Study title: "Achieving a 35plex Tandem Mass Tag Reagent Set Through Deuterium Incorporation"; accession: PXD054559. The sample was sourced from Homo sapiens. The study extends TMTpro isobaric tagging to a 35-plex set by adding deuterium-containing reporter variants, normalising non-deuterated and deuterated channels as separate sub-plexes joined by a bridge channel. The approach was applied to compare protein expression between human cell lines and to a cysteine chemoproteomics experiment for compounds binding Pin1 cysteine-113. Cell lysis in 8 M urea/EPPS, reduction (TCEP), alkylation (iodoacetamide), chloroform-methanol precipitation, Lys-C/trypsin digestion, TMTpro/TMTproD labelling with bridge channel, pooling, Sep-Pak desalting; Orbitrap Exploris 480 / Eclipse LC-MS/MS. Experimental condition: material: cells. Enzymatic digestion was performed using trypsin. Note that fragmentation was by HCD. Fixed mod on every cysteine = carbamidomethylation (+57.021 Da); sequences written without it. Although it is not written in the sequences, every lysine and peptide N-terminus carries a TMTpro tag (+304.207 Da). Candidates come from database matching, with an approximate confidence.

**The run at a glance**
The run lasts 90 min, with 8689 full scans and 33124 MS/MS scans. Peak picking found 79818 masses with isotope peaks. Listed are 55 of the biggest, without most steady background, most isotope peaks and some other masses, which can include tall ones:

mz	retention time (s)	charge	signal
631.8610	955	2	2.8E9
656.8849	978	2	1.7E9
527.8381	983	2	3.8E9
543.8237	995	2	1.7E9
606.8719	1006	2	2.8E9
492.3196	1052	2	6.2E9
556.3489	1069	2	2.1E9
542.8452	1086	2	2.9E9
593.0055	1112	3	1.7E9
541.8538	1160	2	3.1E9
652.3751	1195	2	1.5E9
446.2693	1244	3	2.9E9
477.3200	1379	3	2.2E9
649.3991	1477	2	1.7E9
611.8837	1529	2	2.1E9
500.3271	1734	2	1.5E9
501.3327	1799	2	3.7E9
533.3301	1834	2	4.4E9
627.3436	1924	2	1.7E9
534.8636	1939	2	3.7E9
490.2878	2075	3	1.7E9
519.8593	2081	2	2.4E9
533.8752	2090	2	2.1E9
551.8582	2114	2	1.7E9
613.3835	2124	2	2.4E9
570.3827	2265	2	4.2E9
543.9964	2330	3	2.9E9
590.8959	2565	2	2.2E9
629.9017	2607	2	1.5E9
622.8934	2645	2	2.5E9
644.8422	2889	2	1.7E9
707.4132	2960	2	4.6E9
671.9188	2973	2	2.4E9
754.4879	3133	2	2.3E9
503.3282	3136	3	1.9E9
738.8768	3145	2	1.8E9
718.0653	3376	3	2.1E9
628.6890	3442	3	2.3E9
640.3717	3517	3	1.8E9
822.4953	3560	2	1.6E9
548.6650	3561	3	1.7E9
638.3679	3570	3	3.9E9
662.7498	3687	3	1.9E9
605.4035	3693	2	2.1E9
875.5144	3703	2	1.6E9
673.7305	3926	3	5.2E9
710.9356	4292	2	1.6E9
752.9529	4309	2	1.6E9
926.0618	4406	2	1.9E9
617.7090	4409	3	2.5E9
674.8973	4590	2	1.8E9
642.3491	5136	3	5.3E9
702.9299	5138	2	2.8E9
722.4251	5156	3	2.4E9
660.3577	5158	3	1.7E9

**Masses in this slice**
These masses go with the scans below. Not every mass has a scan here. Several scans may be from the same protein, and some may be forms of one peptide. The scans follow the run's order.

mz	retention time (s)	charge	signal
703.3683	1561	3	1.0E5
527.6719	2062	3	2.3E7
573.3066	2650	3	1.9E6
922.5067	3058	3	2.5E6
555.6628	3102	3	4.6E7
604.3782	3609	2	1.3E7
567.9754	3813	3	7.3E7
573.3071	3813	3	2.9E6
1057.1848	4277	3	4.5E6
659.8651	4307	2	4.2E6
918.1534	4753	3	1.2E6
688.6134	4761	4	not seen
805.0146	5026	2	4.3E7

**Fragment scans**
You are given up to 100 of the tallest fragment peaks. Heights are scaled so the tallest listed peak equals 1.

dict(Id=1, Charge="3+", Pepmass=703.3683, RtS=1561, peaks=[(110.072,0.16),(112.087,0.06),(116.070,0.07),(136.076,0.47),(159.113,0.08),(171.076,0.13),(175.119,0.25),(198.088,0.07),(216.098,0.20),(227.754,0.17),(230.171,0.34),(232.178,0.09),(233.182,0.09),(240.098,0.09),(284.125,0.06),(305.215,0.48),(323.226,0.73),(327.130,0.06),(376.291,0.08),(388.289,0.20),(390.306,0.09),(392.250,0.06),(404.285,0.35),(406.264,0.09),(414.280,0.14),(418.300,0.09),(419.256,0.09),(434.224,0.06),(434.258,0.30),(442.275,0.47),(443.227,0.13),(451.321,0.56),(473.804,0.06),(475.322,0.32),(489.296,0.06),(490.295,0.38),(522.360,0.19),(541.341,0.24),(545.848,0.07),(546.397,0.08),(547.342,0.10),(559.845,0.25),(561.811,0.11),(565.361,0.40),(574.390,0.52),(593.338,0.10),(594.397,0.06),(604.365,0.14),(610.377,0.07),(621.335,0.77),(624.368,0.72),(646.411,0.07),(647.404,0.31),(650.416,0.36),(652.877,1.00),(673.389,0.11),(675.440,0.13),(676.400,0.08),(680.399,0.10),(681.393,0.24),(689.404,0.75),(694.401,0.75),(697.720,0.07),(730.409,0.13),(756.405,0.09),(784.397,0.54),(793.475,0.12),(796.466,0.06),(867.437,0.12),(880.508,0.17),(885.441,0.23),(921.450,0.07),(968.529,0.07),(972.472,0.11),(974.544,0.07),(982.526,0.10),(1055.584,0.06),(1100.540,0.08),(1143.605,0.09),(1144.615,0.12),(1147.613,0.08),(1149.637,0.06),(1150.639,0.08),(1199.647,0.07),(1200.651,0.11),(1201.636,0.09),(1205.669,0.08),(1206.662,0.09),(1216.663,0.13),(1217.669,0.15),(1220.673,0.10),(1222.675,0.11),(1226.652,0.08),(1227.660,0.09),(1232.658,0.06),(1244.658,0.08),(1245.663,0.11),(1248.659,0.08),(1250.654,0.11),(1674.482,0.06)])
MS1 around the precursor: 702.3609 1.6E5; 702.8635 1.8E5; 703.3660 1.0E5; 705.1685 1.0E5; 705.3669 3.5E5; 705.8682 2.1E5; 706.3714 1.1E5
Fragment matches: 451.321 (y1+), 565.361 (y2+), 694.401 (y3+), 793.475 (y4+), 880.508 (y5+), 419.256 (b1+), 490.295 (b2+), 621.335 (b3+), 784.397 (b4+), 885.441 (b5+), 972.472 (b6+), 1100.540 (b7+), 676.400 (y3-H2O+), 867.437 (b5-H2O+), 593.338 (a3+), 756.405 (a4+), 443.227 (internal-QQSV), 136.076 (immonium Y), 305.215 (intact tag)
Best candidate: NAMYTSQQSVENK
Estimated probability: 99%
From: Tetratricopeptide repeat protein 28 (TTC28, Q96AY4)

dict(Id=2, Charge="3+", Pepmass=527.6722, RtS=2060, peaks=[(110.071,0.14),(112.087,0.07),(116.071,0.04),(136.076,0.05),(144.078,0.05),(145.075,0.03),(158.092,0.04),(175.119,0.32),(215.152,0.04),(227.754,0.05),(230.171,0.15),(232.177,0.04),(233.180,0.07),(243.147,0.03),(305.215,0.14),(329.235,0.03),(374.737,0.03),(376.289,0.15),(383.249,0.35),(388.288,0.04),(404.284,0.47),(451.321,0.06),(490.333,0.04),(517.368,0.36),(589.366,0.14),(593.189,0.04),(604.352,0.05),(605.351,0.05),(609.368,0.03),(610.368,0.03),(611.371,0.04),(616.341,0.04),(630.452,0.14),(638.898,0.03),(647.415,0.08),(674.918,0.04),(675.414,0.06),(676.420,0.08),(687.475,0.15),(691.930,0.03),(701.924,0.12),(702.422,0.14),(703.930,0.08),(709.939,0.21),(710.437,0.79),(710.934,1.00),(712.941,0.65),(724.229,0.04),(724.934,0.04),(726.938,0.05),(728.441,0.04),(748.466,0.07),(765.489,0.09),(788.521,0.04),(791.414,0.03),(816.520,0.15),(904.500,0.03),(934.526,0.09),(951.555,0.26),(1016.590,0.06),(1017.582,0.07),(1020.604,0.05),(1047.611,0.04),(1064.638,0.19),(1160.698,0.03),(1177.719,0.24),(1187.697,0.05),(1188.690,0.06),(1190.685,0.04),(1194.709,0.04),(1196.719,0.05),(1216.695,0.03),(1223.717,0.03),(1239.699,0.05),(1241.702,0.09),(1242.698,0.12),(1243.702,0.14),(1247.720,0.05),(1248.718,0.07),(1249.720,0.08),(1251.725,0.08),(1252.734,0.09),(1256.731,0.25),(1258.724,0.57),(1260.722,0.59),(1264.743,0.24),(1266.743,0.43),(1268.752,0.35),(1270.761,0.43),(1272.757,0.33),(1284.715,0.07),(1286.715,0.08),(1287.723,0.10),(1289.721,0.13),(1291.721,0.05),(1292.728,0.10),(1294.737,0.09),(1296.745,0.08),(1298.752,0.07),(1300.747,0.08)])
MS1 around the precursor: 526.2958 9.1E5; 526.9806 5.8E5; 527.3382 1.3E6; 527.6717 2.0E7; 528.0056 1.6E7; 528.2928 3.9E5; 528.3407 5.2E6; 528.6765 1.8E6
Fragment matches: 451.321 (y1+), 951.555 (y5+), 1064.638 (y6+), 1177.719 (y7+), 589.366 (y7++), 404.284 (b1+), 517.368 (b2+), 630.452 (b3+), 490.333 (b6++), 934.526 (y5-NH3+), 1047.611 (y6-NH3+), 1160.698 (y7-NH3+), 376.289 (a1+), 110.071 (immonium H), 305.215 (intact tag)
Best candidate: VLLHLVEK plus a sodium ion in place of a proton (+21.982 Da), site not determined
Estimated probability: 90%
From: Tetratricopeptide repeat protein 28 (TTC28, Q96AY4)

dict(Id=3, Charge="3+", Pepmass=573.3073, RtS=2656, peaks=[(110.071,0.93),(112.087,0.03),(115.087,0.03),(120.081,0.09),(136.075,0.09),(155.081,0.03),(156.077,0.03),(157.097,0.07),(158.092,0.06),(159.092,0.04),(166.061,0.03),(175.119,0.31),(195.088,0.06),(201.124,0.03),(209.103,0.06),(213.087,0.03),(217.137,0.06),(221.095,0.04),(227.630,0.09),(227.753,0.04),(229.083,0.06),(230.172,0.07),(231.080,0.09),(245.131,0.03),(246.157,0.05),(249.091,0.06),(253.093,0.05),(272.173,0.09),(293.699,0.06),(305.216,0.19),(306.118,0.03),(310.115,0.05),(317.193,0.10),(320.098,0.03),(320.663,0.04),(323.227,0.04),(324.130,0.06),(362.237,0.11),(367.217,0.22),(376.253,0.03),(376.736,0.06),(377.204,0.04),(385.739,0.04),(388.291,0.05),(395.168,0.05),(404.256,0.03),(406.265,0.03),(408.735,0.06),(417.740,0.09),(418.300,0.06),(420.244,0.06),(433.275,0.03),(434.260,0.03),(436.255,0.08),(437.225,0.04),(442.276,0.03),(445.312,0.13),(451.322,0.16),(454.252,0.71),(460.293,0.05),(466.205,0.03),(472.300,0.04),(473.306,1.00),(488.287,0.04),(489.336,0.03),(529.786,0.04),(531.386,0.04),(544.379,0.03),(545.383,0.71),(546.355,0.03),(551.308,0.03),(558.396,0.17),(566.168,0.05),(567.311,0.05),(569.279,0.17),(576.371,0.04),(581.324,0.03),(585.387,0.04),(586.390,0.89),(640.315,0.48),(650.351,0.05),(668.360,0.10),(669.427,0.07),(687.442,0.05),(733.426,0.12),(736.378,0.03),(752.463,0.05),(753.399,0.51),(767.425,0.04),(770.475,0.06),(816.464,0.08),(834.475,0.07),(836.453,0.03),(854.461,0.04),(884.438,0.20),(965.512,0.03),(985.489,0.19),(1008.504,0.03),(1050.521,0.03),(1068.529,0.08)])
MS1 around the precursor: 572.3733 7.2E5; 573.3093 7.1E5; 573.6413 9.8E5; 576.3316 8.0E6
Fragment matches: 175.119 (y1+), 246.157 (y2+), 317.193 (y3+), 454.252 (y4+), 227.630 (y4++), 569.279 (y5+), 640.315 (y6+), 320.663 (y6++), 753.399 (y7+), 377.204 (y7++), 884.438 (y8+), 985.489 (y9+), 473.306 (b2+), 586.390 (b3+), 733.426 (b4+), 834.475 (b5+), 965.512 (b6+), 158.092 (y1-NH3+), 437.225 (y4-NH3+), 736.378 (y7-NH3+), 1068.529 (y10-CH4SO+), 669.427 (b4-CH4SO+), 770.475 (b5-CH4SO+), 816.464 (b5-H2O+), 445.312 (a2+), 558.396 (a3+), 209.103 (internal-HA), 217.137 (internal-ML-CO), 221.095 (internal-M(+15.99)T-CO), 231.080 (internal-M(+15.99)T-H2O), 245.131 (internal-ML), 249.091 (internal-M(+15.99)T), 253.093 (internal-DH), 324.130 (internal-ADH), 395.168 (internal-ADHA), 110.071 (immonium H), 112.087 (immonium R-NH3), 305.216 (intact tag)
Best candidate: PAIM(+15.99)TMLADHAAR
Estimated probability: 99%
From: Exportin-1 (XPO1, O14980)

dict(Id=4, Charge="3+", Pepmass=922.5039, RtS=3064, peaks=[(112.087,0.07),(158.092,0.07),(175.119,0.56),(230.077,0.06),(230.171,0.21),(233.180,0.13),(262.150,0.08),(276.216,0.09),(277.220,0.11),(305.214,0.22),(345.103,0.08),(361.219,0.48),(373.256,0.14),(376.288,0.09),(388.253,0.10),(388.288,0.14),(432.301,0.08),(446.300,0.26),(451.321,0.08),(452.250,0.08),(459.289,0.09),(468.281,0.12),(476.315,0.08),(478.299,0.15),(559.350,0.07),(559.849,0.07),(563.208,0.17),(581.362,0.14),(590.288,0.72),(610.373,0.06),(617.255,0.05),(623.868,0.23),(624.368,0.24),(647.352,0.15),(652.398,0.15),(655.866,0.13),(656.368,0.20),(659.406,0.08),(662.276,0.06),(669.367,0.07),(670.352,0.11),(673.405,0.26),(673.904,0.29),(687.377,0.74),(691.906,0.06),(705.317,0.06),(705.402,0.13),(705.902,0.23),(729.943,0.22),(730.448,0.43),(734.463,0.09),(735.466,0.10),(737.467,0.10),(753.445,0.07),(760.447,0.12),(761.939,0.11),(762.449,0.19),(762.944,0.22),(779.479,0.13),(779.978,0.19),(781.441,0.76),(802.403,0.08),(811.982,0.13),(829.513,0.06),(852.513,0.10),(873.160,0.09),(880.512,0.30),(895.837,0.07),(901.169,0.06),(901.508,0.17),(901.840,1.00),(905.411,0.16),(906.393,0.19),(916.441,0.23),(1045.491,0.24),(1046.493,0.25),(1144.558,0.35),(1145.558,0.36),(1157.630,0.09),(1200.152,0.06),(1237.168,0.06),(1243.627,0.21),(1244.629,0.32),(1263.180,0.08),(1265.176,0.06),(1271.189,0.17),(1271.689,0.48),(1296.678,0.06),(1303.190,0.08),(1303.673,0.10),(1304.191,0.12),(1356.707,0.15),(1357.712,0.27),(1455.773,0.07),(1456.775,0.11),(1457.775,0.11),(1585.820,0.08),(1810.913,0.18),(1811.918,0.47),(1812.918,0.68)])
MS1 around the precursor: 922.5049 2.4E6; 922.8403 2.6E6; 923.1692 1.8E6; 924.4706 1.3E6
Fragment matches: 175.119 (y1+), 373.256 (y3+), 687.377 (y6+), 802.403 (y7+), 916.441 (y8+), 1045.491 (y9+), 1144.558 (y10+), 1243.627 (y11+), 1356.707 (y12+), 1455.773 (y13+), 1810.913 (y16+), 1157.630 (y18++), 452.250 (b1+), 478.299 (b3++), 655.866 (b6++), 705.402 (b7++), 761.939 (b8++), 158.092 (y1-NH3+), 669.367 (y6-H2O+), 670.352 (y6-NH3+), 459.289 (b2-CH4SO+), 647.352 (b6-NH3++), 901.169 (parent-CH4SO+++), 659.406 (internal-KPE), 112.087 (immonium R-NH3), 305.214 (intact tag), 656.368 (b6++ isotope), 901.508 (parent-CH4SO+++ isotope), 1046.493 (y9+ isotope), 1145.558 (y10+ isotope), 1244.629 (y11+ isotope), 1456.775 (y13+ isotope), 1457.775 (y13+ 2nd isotope)
Best candidate: M(+15.99)AKPEEVLVVENDQGEVVR
Estimated probability: 99%
From: Exportin-1 (XPO1, O14980)

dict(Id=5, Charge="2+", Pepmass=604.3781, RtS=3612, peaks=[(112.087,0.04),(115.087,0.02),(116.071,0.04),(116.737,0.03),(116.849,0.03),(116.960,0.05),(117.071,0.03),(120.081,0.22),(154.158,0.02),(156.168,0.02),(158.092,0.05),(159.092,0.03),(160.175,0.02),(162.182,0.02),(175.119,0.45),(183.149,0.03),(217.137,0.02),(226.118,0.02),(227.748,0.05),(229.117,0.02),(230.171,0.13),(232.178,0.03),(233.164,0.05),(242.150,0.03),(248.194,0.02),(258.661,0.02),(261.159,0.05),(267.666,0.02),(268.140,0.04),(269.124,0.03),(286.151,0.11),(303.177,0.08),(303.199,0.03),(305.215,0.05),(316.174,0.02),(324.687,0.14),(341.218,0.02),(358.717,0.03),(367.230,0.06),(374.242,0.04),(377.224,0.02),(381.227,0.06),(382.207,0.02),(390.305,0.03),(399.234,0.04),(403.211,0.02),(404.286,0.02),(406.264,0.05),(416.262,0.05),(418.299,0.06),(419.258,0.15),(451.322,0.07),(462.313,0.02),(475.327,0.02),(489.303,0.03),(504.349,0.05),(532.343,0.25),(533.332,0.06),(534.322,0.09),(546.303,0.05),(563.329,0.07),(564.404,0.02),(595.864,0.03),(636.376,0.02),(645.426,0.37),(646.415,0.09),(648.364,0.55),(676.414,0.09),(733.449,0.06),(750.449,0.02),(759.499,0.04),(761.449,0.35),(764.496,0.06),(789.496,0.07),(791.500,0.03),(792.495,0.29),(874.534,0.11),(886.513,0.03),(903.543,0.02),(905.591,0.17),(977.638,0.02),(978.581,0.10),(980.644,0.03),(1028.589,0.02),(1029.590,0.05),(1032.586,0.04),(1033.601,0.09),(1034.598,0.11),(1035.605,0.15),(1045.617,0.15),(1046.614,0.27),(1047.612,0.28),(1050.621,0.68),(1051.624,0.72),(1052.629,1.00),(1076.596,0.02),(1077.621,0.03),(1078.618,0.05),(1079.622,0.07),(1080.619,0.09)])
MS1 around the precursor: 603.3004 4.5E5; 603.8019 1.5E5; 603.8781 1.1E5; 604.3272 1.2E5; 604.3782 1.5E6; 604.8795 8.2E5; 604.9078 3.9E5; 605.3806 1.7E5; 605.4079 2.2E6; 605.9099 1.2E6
Fragment matches: 175.119 (y1+), 303.177 (y2+), 416.262 (y3+), 563.329 (y4+), 676.414 (y5+), 789.496 (y6+), 419.258 (b1+), 532.343 (b2+), 645.426 (b3+), 792.495 (b4+), 158.092 (y1-NH3+), 286.151 (y2-NH3+), 399.234 (y3-NH3+), 546.303 (y4-NH3+), 504.349 (a2+), 764.496 (a4+), 595.864 (parent-NH3++), 374.242 (internal-LLF), 112.087 (immonium R-NH3), 120.081 (immonium F), 305.215 (intact tag)
Best candidate: NLLFLQR
Estimated probability: 99%
From: Coiled-coil domain-containing protein 92 (CCDC92, Q53HC0)

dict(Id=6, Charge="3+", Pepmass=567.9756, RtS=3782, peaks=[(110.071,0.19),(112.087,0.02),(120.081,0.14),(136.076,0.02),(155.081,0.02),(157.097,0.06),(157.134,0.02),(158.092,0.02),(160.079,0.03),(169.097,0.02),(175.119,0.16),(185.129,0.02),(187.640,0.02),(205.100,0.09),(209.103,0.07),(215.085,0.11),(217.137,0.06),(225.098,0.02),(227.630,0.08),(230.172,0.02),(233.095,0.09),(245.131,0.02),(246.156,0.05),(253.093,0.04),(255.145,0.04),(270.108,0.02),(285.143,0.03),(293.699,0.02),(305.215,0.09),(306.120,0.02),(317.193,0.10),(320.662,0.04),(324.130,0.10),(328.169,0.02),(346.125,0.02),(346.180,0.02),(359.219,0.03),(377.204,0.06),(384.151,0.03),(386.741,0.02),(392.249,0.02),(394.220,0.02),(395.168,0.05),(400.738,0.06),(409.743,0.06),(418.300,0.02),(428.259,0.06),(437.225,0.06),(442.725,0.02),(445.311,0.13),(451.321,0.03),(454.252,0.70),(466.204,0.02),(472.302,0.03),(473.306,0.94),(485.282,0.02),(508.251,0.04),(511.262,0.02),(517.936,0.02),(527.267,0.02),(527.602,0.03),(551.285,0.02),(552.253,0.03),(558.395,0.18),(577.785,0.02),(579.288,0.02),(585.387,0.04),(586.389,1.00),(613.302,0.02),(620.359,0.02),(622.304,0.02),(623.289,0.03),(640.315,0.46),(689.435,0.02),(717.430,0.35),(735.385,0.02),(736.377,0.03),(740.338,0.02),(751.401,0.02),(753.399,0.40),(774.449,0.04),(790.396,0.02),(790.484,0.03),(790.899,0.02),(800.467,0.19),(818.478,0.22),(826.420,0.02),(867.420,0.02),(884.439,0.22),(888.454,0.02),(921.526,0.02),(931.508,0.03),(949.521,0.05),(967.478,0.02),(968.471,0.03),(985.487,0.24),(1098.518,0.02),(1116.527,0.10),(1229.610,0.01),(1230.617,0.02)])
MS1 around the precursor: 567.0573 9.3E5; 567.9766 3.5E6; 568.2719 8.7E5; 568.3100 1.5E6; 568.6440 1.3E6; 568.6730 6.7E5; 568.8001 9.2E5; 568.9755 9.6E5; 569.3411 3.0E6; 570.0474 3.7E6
Against scan 3, the neutral mass is about 16.00 Da lighter. Shared peaks include scan 3's y4+, y4++, y6+, y6++, y7+, y7++, y8+ and y9+. Shifted by that mass: scan 3's b4+ to 717.430, b5+ to 818.478, b6+ to 949.521.
Fragment matches: 175.119 (y1+), 246.156 (y2+), 317.193 (y3+), 454.252 (y4+), 227.630 (y4++), 285.143 (y5++), 640.315 (y6+), 320.662 (y6++), 753.399 (y7+), 377.204 (y7++), 884.439 (y8+), 442.725 (y8++), 985.487 (y9+), 1116.527 (y10+), 1229.610 (y11+), 473.306 (b2+), 586.389 (b3+), 717.430 (b4+), 818.478 (b5+), 949.521 (b6+), 158.092 (y1-NH3+), 437.225 (y4-NH3+), 552.253 (y5-NH3+), 622.304 (y6-H2O+), 623.289 (y6-NH3+), 735.385 (y7-H2O+), 736.377 (y7-NH3+), 867.420 (y8-NH3+), 967.478 (y9-H2O+), 968.471 (y9-NH3+), 1098.518 (y10-H2O+), 800.467 (b5-H2O+), 931.508 (b6-H2O+), 445.311 (a2+), 558.395 (a3+), 689.435 (a4+), 790.484 (a5+), 921.526 (a6+), 157.134 (internal-AI-CO), 185.129 (internal-AI), 205.100 (internal-MT-CO), 209.103 (internal-HA), 215.085 (internal-MT-H2O), 217.137 (internal-IM-CO), 225.098 (internal-DH-CO), 233.095 (internal-MT), 245.131 (internal-IM), 253.093 (internal-DH), 324.130 (internal-ADH), 328.169 (internal-IMT-H2O), 346.180 (internal-IMT), 395.168 (internal-ADHA), 110.071 (immonium H), 112.087 (immonium R-NH3), 305.215 (intact tag), 1230.617 (y11+ isotope)
Best candidate: PAIMTMLADHAAR
Estimated probability: 99%
From: Exportin-1 (XPO1, O14980)

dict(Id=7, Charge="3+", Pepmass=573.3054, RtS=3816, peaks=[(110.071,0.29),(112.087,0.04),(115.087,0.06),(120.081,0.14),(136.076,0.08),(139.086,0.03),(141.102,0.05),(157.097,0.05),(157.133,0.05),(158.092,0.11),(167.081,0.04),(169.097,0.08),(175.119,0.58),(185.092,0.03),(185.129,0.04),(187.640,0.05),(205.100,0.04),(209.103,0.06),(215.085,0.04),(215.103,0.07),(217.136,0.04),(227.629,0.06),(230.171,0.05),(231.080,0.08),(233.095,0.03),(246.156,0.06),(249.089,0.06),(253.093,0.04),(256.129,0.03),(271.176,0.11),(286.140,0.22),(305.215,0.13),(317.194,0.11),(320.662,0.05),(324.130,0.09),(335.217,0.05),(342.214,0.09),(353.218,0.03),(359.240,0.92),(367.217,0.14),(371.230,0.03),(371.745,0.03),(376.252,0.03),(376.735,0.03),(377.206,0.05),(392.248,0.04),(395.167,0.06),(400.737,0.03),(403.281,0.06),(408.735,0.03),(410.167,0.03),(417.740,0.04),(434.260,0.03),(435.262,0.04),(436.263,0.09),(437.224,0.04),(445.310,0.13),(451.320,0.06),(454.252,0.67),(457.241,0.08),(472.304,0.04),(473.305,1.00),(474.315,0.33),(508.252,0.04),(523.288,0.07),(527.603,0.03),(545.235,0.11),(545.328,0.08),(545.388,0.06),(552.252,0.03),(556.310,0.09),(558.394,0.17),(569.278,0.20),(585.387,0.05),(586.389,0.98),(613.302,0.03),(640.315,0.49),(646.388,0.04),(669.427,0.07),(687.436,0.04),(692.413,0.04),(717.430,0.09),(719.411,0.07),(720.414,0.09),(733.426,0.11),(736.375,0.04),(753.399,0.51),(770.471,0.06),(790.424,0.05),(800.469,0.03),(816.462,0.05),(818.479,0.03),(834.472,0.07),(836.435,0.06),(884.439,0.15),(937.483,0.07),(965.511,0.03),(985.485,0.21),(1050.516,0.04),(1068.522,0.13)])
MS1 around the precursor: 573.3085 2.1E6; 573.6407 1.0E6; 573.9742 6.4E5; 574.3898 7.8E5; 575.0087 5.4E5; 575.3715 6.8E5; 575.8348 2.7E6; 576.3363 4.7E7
Same precursor as scan 3, but 19 min later. The peaks in common include that scan's y4++, y5+, y6+, y6++, y7+, y7++, y8+ and y9+.
Fragment matches: 175.119 (y1+), 246.156 (y2+), 317.194 (y3+), 454.252 (y4+), 227.629 (y4++), 569.278 (y5+), 640.315 (y6+), 320.662 (y6++), 753.399 (y7+), 377.206 (y7++), 884.439 (y8+), 985.485 (y9+), 473.305 (b2+), 586.389 (b3+), 733.426 (b4+), 834.472 (b5+), 965.511 (b6+), 158.092 (y1-NH3+), 437.224 (y4-NH3+), 552.252 (y5-NH3+), 736.375 (y7-NH3+), 1068.522 (y10-CH4SO+), 669.427 (b4-CH4SO+), 770.471 (b5-CH4SO+), 816.462 (b5-H2O+), 445.310 (a2+), 558.394 (a3+), 157.133 (internal-AI-CO), 185.129 (internal-AI), 205.100 (internal-TM-CO), 209.103 (internal-HA), 215.085 (internal-TM-H2O), 231.080 (internal-M(+15.99)T-H2O), 233.095 (internal-TM), 249.089 (internal-M(+15.99)T), 253.093 (internal-DH), 324.130 (internal-ADH), 395.167 (internal-ADHA), 110.071 (immonium H), 112.087 (immonium R-NH3), 305.215 (intact tag)
Best candidate: PAIM(+15.99)TMLADHAAR
Estimated probability: 99%
From: Exportin-1 (XPO1, O14980)

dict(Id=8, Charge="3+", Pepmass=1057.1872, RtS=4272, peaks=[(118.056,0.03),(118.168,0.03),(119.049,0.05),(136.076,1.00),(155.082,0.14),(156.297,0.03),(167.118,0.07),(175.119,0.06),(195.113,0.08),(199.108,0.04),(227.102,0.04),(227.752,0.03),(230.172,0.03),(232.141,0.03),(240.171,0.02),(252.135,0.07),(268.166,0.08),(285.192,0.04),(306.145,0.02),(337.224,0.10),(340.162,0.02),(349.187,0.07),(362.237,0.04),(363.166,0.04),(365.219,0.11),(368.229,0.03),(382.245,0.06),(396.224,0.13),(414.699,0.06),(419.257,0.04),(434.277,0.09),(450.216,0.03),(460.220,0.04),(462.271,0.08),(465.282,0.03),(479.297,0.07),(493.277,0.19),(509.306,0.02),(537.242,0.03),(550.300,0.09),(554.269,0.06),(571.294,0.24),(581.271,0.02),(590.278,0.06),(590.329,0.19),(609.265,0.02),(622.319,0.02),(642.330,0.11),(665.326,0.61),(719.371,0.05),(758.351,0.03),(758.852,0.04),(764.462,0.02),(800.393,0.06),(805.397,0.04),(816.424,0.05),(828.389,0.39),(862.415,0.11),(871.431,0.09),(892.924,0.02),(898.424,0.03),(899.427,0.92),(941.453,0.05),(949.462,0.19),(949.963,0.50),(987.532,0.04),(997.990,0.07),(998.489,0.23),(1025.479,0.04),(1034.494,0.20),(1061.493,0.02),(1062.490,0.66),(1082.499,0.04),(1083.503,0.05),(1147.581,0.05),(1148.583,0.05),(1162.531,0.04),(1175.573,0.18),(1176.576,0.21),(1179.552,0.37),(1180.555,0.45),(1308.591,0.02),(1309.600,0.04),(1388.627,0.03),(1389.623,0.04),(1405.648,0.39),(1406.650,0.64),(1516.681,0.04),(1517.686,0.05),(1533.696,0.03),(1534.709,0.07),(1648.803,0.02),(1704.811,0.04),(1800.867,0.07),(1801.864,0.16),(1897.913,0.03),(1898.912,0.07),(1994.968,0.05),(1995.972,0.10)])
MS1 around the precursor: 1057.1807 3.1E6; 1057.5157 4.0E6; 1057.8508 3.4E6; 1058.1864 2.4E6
Fragment matches: 175.119 (y1+), 232.141 (y2+), 571.294 (y5+), 642.330 (y6+), 805.397 (y7+), 862.415 (y8+), 1025.479 (y9+), 1082.499 (y10+), 1179.552 (y11+), 590.278 (y11++), 1308.591 (y12+), 1405.648 (y13+), 1533.696 (y14+), 1800.867 (y17+), 1897.913 (y18+), 949.462 (y18++), 1994.968 (y19+), 997.990 (y19++), 362.237 (b1+), 419.257 (b2+), 550.300 (b3+), 665.326 (b4+), 828.389 (b5+), 899.427 (b6+), 1062.490 (b7+), 1175.573 (b8+), 554.269 (y5-NH3+), 1162.531 (y11-NH3+), 1388.627 (y13-NH3+), 1516.681 (y14-NH3+), 758.351 (y14-H2O++), 758.852 (y14-NH3++), 800.393 (a5+), 871.431 (a6+), 1034.494 (a7+), 1147.581 (a8+), 155.082 (internal-PG), 167.118 (internal-PP-CO), 195.113 (internal-PP), 199.108 (internal-PE-CO), 227.102 (internal-PE), 252.135 (internal-PPG), 268.166 (internal-PGL), 340.162 (internal-PNQ), 349.187 (internal-PPPG), 365.219 (internal-PPGL), 396.224 (internal-PGLQ), 462.271 (internal-PPPGL), 493.277 (internal-PPGLQ), 590.329 (internal-PPPGLQ), 609.265 (internal-PGYGYA), 622.319 (internal-PGLQPE), 136.076 (immonium Y), 1083.503 (y10+ isotope), 1148.583 (a8+ isotope), 1176.576 (b8+ isotope), 1180.555 (y11+ isotope), 1389.623 (y13-NH3+ isotope), 1406.650 (y13+ isotope), 1517.686 (y14-NH3+ isotope), 1995.972 (y19+ isotope)
Best candidate: GGMDYAYIPPPGLQPEPGYGYAPNQGR
Estimated probability: 99%
From: Lipoma-preferred partner (LPP, Q93052)

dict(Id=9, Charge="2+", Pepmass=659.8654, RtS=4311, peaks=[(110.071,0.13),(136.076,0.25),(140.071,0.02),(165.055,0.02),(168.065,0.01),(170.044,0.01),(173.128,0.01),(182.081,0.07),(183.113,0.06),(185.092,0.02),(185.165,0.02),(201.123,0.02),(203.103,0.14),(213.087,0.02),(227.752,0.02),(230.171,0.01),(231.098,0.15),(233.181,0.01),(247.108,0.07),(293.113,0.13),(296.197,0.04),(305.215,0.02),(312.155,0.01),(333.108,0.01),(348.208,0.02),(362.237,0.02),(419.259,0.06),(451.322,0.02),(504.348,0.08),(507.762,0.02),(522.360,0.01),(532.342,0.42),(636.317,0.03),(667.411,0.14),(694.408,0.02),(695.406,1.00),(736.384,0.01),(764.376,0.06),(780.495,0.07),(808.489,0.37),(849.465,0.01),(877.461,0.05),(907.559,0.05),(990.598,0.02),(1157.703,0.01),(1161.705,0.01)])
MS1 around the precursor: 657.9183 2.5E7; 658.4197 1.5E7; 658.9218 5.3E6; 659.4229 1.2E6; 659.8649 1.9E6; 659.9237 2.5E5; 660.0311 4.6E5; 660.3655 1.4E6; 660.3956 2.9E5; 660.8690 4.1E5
Fragment matches: 182.081 (y1+), 362.237 (b1+), 419.259 (b2+), 532.342 (b3+), 695.406 (b4+), 808.489 (b5+), 907.559 (b6+), 293.113 (y2-H2O+), 990.598 (b7-H2O+), 504.348 (a3+), 667.411 (a4+), 780.495 (a5+), 173.128 (internal-VT-CO), 183.113 (internal-VT-H2O), 201.123 (internal-VT), 203.103 (internal-TE-CO), 213.087 (internal-TE-H2O), 231.098 (internal-TE), 136.076 (immonium Y), 305.215 (intact tag)
Best candidate: GGLYIVTEY
Estimated probability: 99%
From: Tyrosine-protein kinase CSK (CSK, P41240)

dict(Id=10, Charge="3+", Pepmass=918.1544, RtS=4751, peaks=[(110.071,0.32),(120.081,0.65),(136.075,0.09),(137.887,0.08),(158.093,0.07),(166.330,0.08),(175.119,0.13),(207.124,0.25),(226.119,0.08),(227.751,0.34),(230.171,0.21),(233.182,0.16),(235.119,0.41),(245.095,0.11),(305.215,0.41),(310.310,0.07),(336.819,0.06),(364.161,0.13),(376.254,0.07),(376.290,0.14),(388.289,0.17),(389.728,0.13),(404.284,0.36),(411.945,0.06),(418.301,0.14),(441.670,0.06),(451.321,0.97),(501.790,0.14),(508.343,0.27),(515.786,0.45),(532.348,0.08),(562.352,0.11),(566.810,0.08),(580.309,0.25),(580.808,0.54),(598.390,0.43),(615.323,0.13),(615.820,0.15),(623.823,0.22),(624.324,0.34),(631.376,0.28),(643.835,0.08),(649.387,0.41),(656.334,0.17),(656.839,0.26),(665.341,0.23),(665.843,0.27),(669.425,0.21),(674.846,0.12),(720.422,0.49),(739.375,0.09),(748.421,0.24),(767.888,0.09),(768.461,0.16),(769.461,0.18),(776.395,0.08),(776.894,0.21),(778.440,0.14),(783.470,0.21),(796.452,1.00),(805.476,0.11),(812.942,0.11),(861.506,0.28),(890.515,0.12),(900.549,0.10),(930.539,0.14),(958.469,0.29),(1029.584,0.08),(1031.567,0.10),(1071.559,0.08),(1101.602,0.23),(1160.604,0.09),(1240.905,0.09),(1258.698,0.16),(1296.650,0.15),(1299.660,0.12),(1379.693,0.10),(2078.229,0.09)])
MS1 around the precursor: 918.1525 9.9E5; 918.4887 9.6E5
Fragment matches: 451.321 (y1+), 598.390 (y2+), 669.425 (y3+), 783.470 (y4+), 930.539 (y5+), 1101.602 (y7+), 404.284 (b1+), 562.352 (b3+), 649.387 (b4+), 796.452 (b5+), 515.786 (b7++), 580.309 (b8++), 623.823 (b9++), 776.395 (b12++), 631.376 (b4-H2O+), 778.440 (b5-H2O+), 665.341 (b10-H2O++), 376.290 (a1+), 768.461 (a5+), 207.124 (internal-PH-CO), 235.119 (internal-PH), 364.161 (internal-PHE), 110.071 (immonium H), 120.081 (immonium F), 305.215 (intact tag), 580.808 (b8++ isotope), 624.324 (b9++ isotope), 665.843 (b10-H2O++ isotope), 769.461 (a5+ isotope), 776.894 (b12++ isotope)
Best candidate: VGTSFPHESTFGVGNFNAFK picked at isotope +1
Estimated probability: 99%
From: Vasculin (GPBP1, Q86WP2)

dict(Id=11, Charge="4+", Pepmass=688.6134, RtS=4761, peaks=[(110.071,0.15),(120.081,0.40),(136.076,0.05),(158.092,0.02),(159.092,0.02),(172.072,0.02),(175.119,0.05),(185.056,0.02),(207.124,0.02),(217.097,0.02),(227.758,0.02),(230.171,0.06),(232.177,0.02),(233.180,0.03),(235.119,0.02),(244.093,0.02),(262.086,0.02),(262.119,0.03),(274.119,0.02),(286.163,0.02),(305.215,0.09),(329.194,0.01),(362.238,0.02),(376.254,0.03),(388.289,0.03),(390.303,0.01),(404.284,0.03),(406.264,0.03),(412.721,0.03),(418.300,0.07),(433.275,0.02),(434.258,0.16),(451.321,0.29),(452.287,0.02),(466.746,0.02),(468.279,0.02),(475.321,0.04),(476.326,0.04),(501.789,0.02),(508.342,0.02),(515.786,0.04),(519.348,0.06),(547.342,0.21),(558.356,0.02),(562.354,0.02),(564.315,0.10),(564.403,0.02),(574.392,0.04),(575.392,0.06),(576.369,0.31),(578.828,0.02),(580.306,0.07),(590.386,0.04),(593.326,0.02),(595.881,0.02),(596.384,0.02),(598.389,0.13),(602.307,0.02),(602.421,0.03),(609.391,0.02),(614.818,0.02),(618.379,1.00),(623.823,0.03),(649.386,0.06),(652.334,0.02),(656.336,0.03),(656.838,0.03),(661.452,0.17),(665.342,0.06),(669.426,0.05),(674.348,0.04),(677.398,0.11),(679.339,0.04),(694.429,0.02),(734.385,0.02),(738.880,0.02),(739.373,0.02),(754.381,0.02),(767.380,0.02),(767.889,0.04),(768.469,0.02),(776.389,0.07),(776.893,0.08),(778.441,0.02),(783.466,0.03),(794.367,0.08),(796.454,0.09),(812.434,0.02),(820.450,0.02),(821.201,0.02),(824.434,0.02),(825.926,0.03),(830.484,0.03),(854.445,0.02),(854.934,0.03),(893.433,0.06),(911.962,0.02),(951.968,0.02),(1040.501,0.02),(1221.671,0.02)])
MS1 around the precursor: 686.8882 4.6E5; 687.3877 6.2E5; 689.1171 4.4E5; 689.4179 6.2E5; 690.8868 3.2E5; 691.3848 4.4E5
Fragment matches: 451.321 (y1+), 598.389 (y2+), 669.426 (y3+), 783.466 (y4+), 404.284 (b1+), 562.354 (b3+), 649.386 (b4+), 796.454 (b5+), 515.786 (b7++), 580.306 (b8++), 623.823 (b9++), 674.348 (b10++), 776.389 (b12++), 825.926 (b13++), 854.445 (b14++), 778.441 (b5-H2O+), 614.818 (b9-H2O++), 665.342 (b10-H2O++), 738.880 (b11-H2O++), 767.380 (b12-H2O++), 110.071 (immonium H), 120.081 (immonium F), 305.215 (intact tag), 776.893 (b12++ isotope)
Best candidate: VGTSFPHESTFGVGNFNAFK
Estimated probability: 99%
From: Vasculin (GPBP1, Q86WP2)

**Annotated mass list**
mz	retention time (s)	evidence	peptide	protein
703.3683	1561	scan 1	NAMYTSQQSVENK	TTC28
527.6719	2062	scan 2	VLLHLVEK with a sodium ion in place of a proton (+21.982 Da); the site is not settled	TTC28
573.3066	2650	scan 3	PAIM(+15.99)TMLADHAAR	XPO1
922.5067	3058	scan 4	M(+15.99)AKPEEVLVVENDQGEVVR	XPO1
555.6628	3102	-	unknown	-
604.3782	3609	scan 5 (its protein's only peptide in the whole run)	NLLFLQR	CCDC92 (rests on one peptide)
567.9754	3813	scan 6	PAIMTMLADHAAR	XPO1
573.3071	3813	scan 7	PAIM(+15.99)TMLADHAAR	XPO1
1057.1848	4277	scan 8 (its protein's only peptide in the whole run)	GGMDYAYIPPPGLQPEPGYGYAPNQGR	LPP (rests on one peptide)
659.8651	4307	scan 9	GGLYIVTEY	CSK
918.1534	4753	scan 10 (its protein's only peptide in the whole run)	VGTSFPHESTFGVGNFNAFK picked at isotope +1	GPBP1 (rests on one peptide)
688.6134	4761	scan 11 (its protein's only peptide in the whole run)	VGTSFPHESTFGVGNFNAFK	GPBP1 (rests on one peptide)
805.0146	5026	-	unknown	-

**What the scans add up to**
- Scans 1 and 2: 2 peptides of Tetratricopeptide repeat protein 28 (TTC28, Q96AY4). These scans cover residues 1744-1751 and 1762-1774 of its 2481 residues.
- Scans 3, 4, 6 and 7: 2 peptides of Exportin-1 (XPO1, O14980). These scans cover residues 2-14 and 424-442 of its 1071 residues.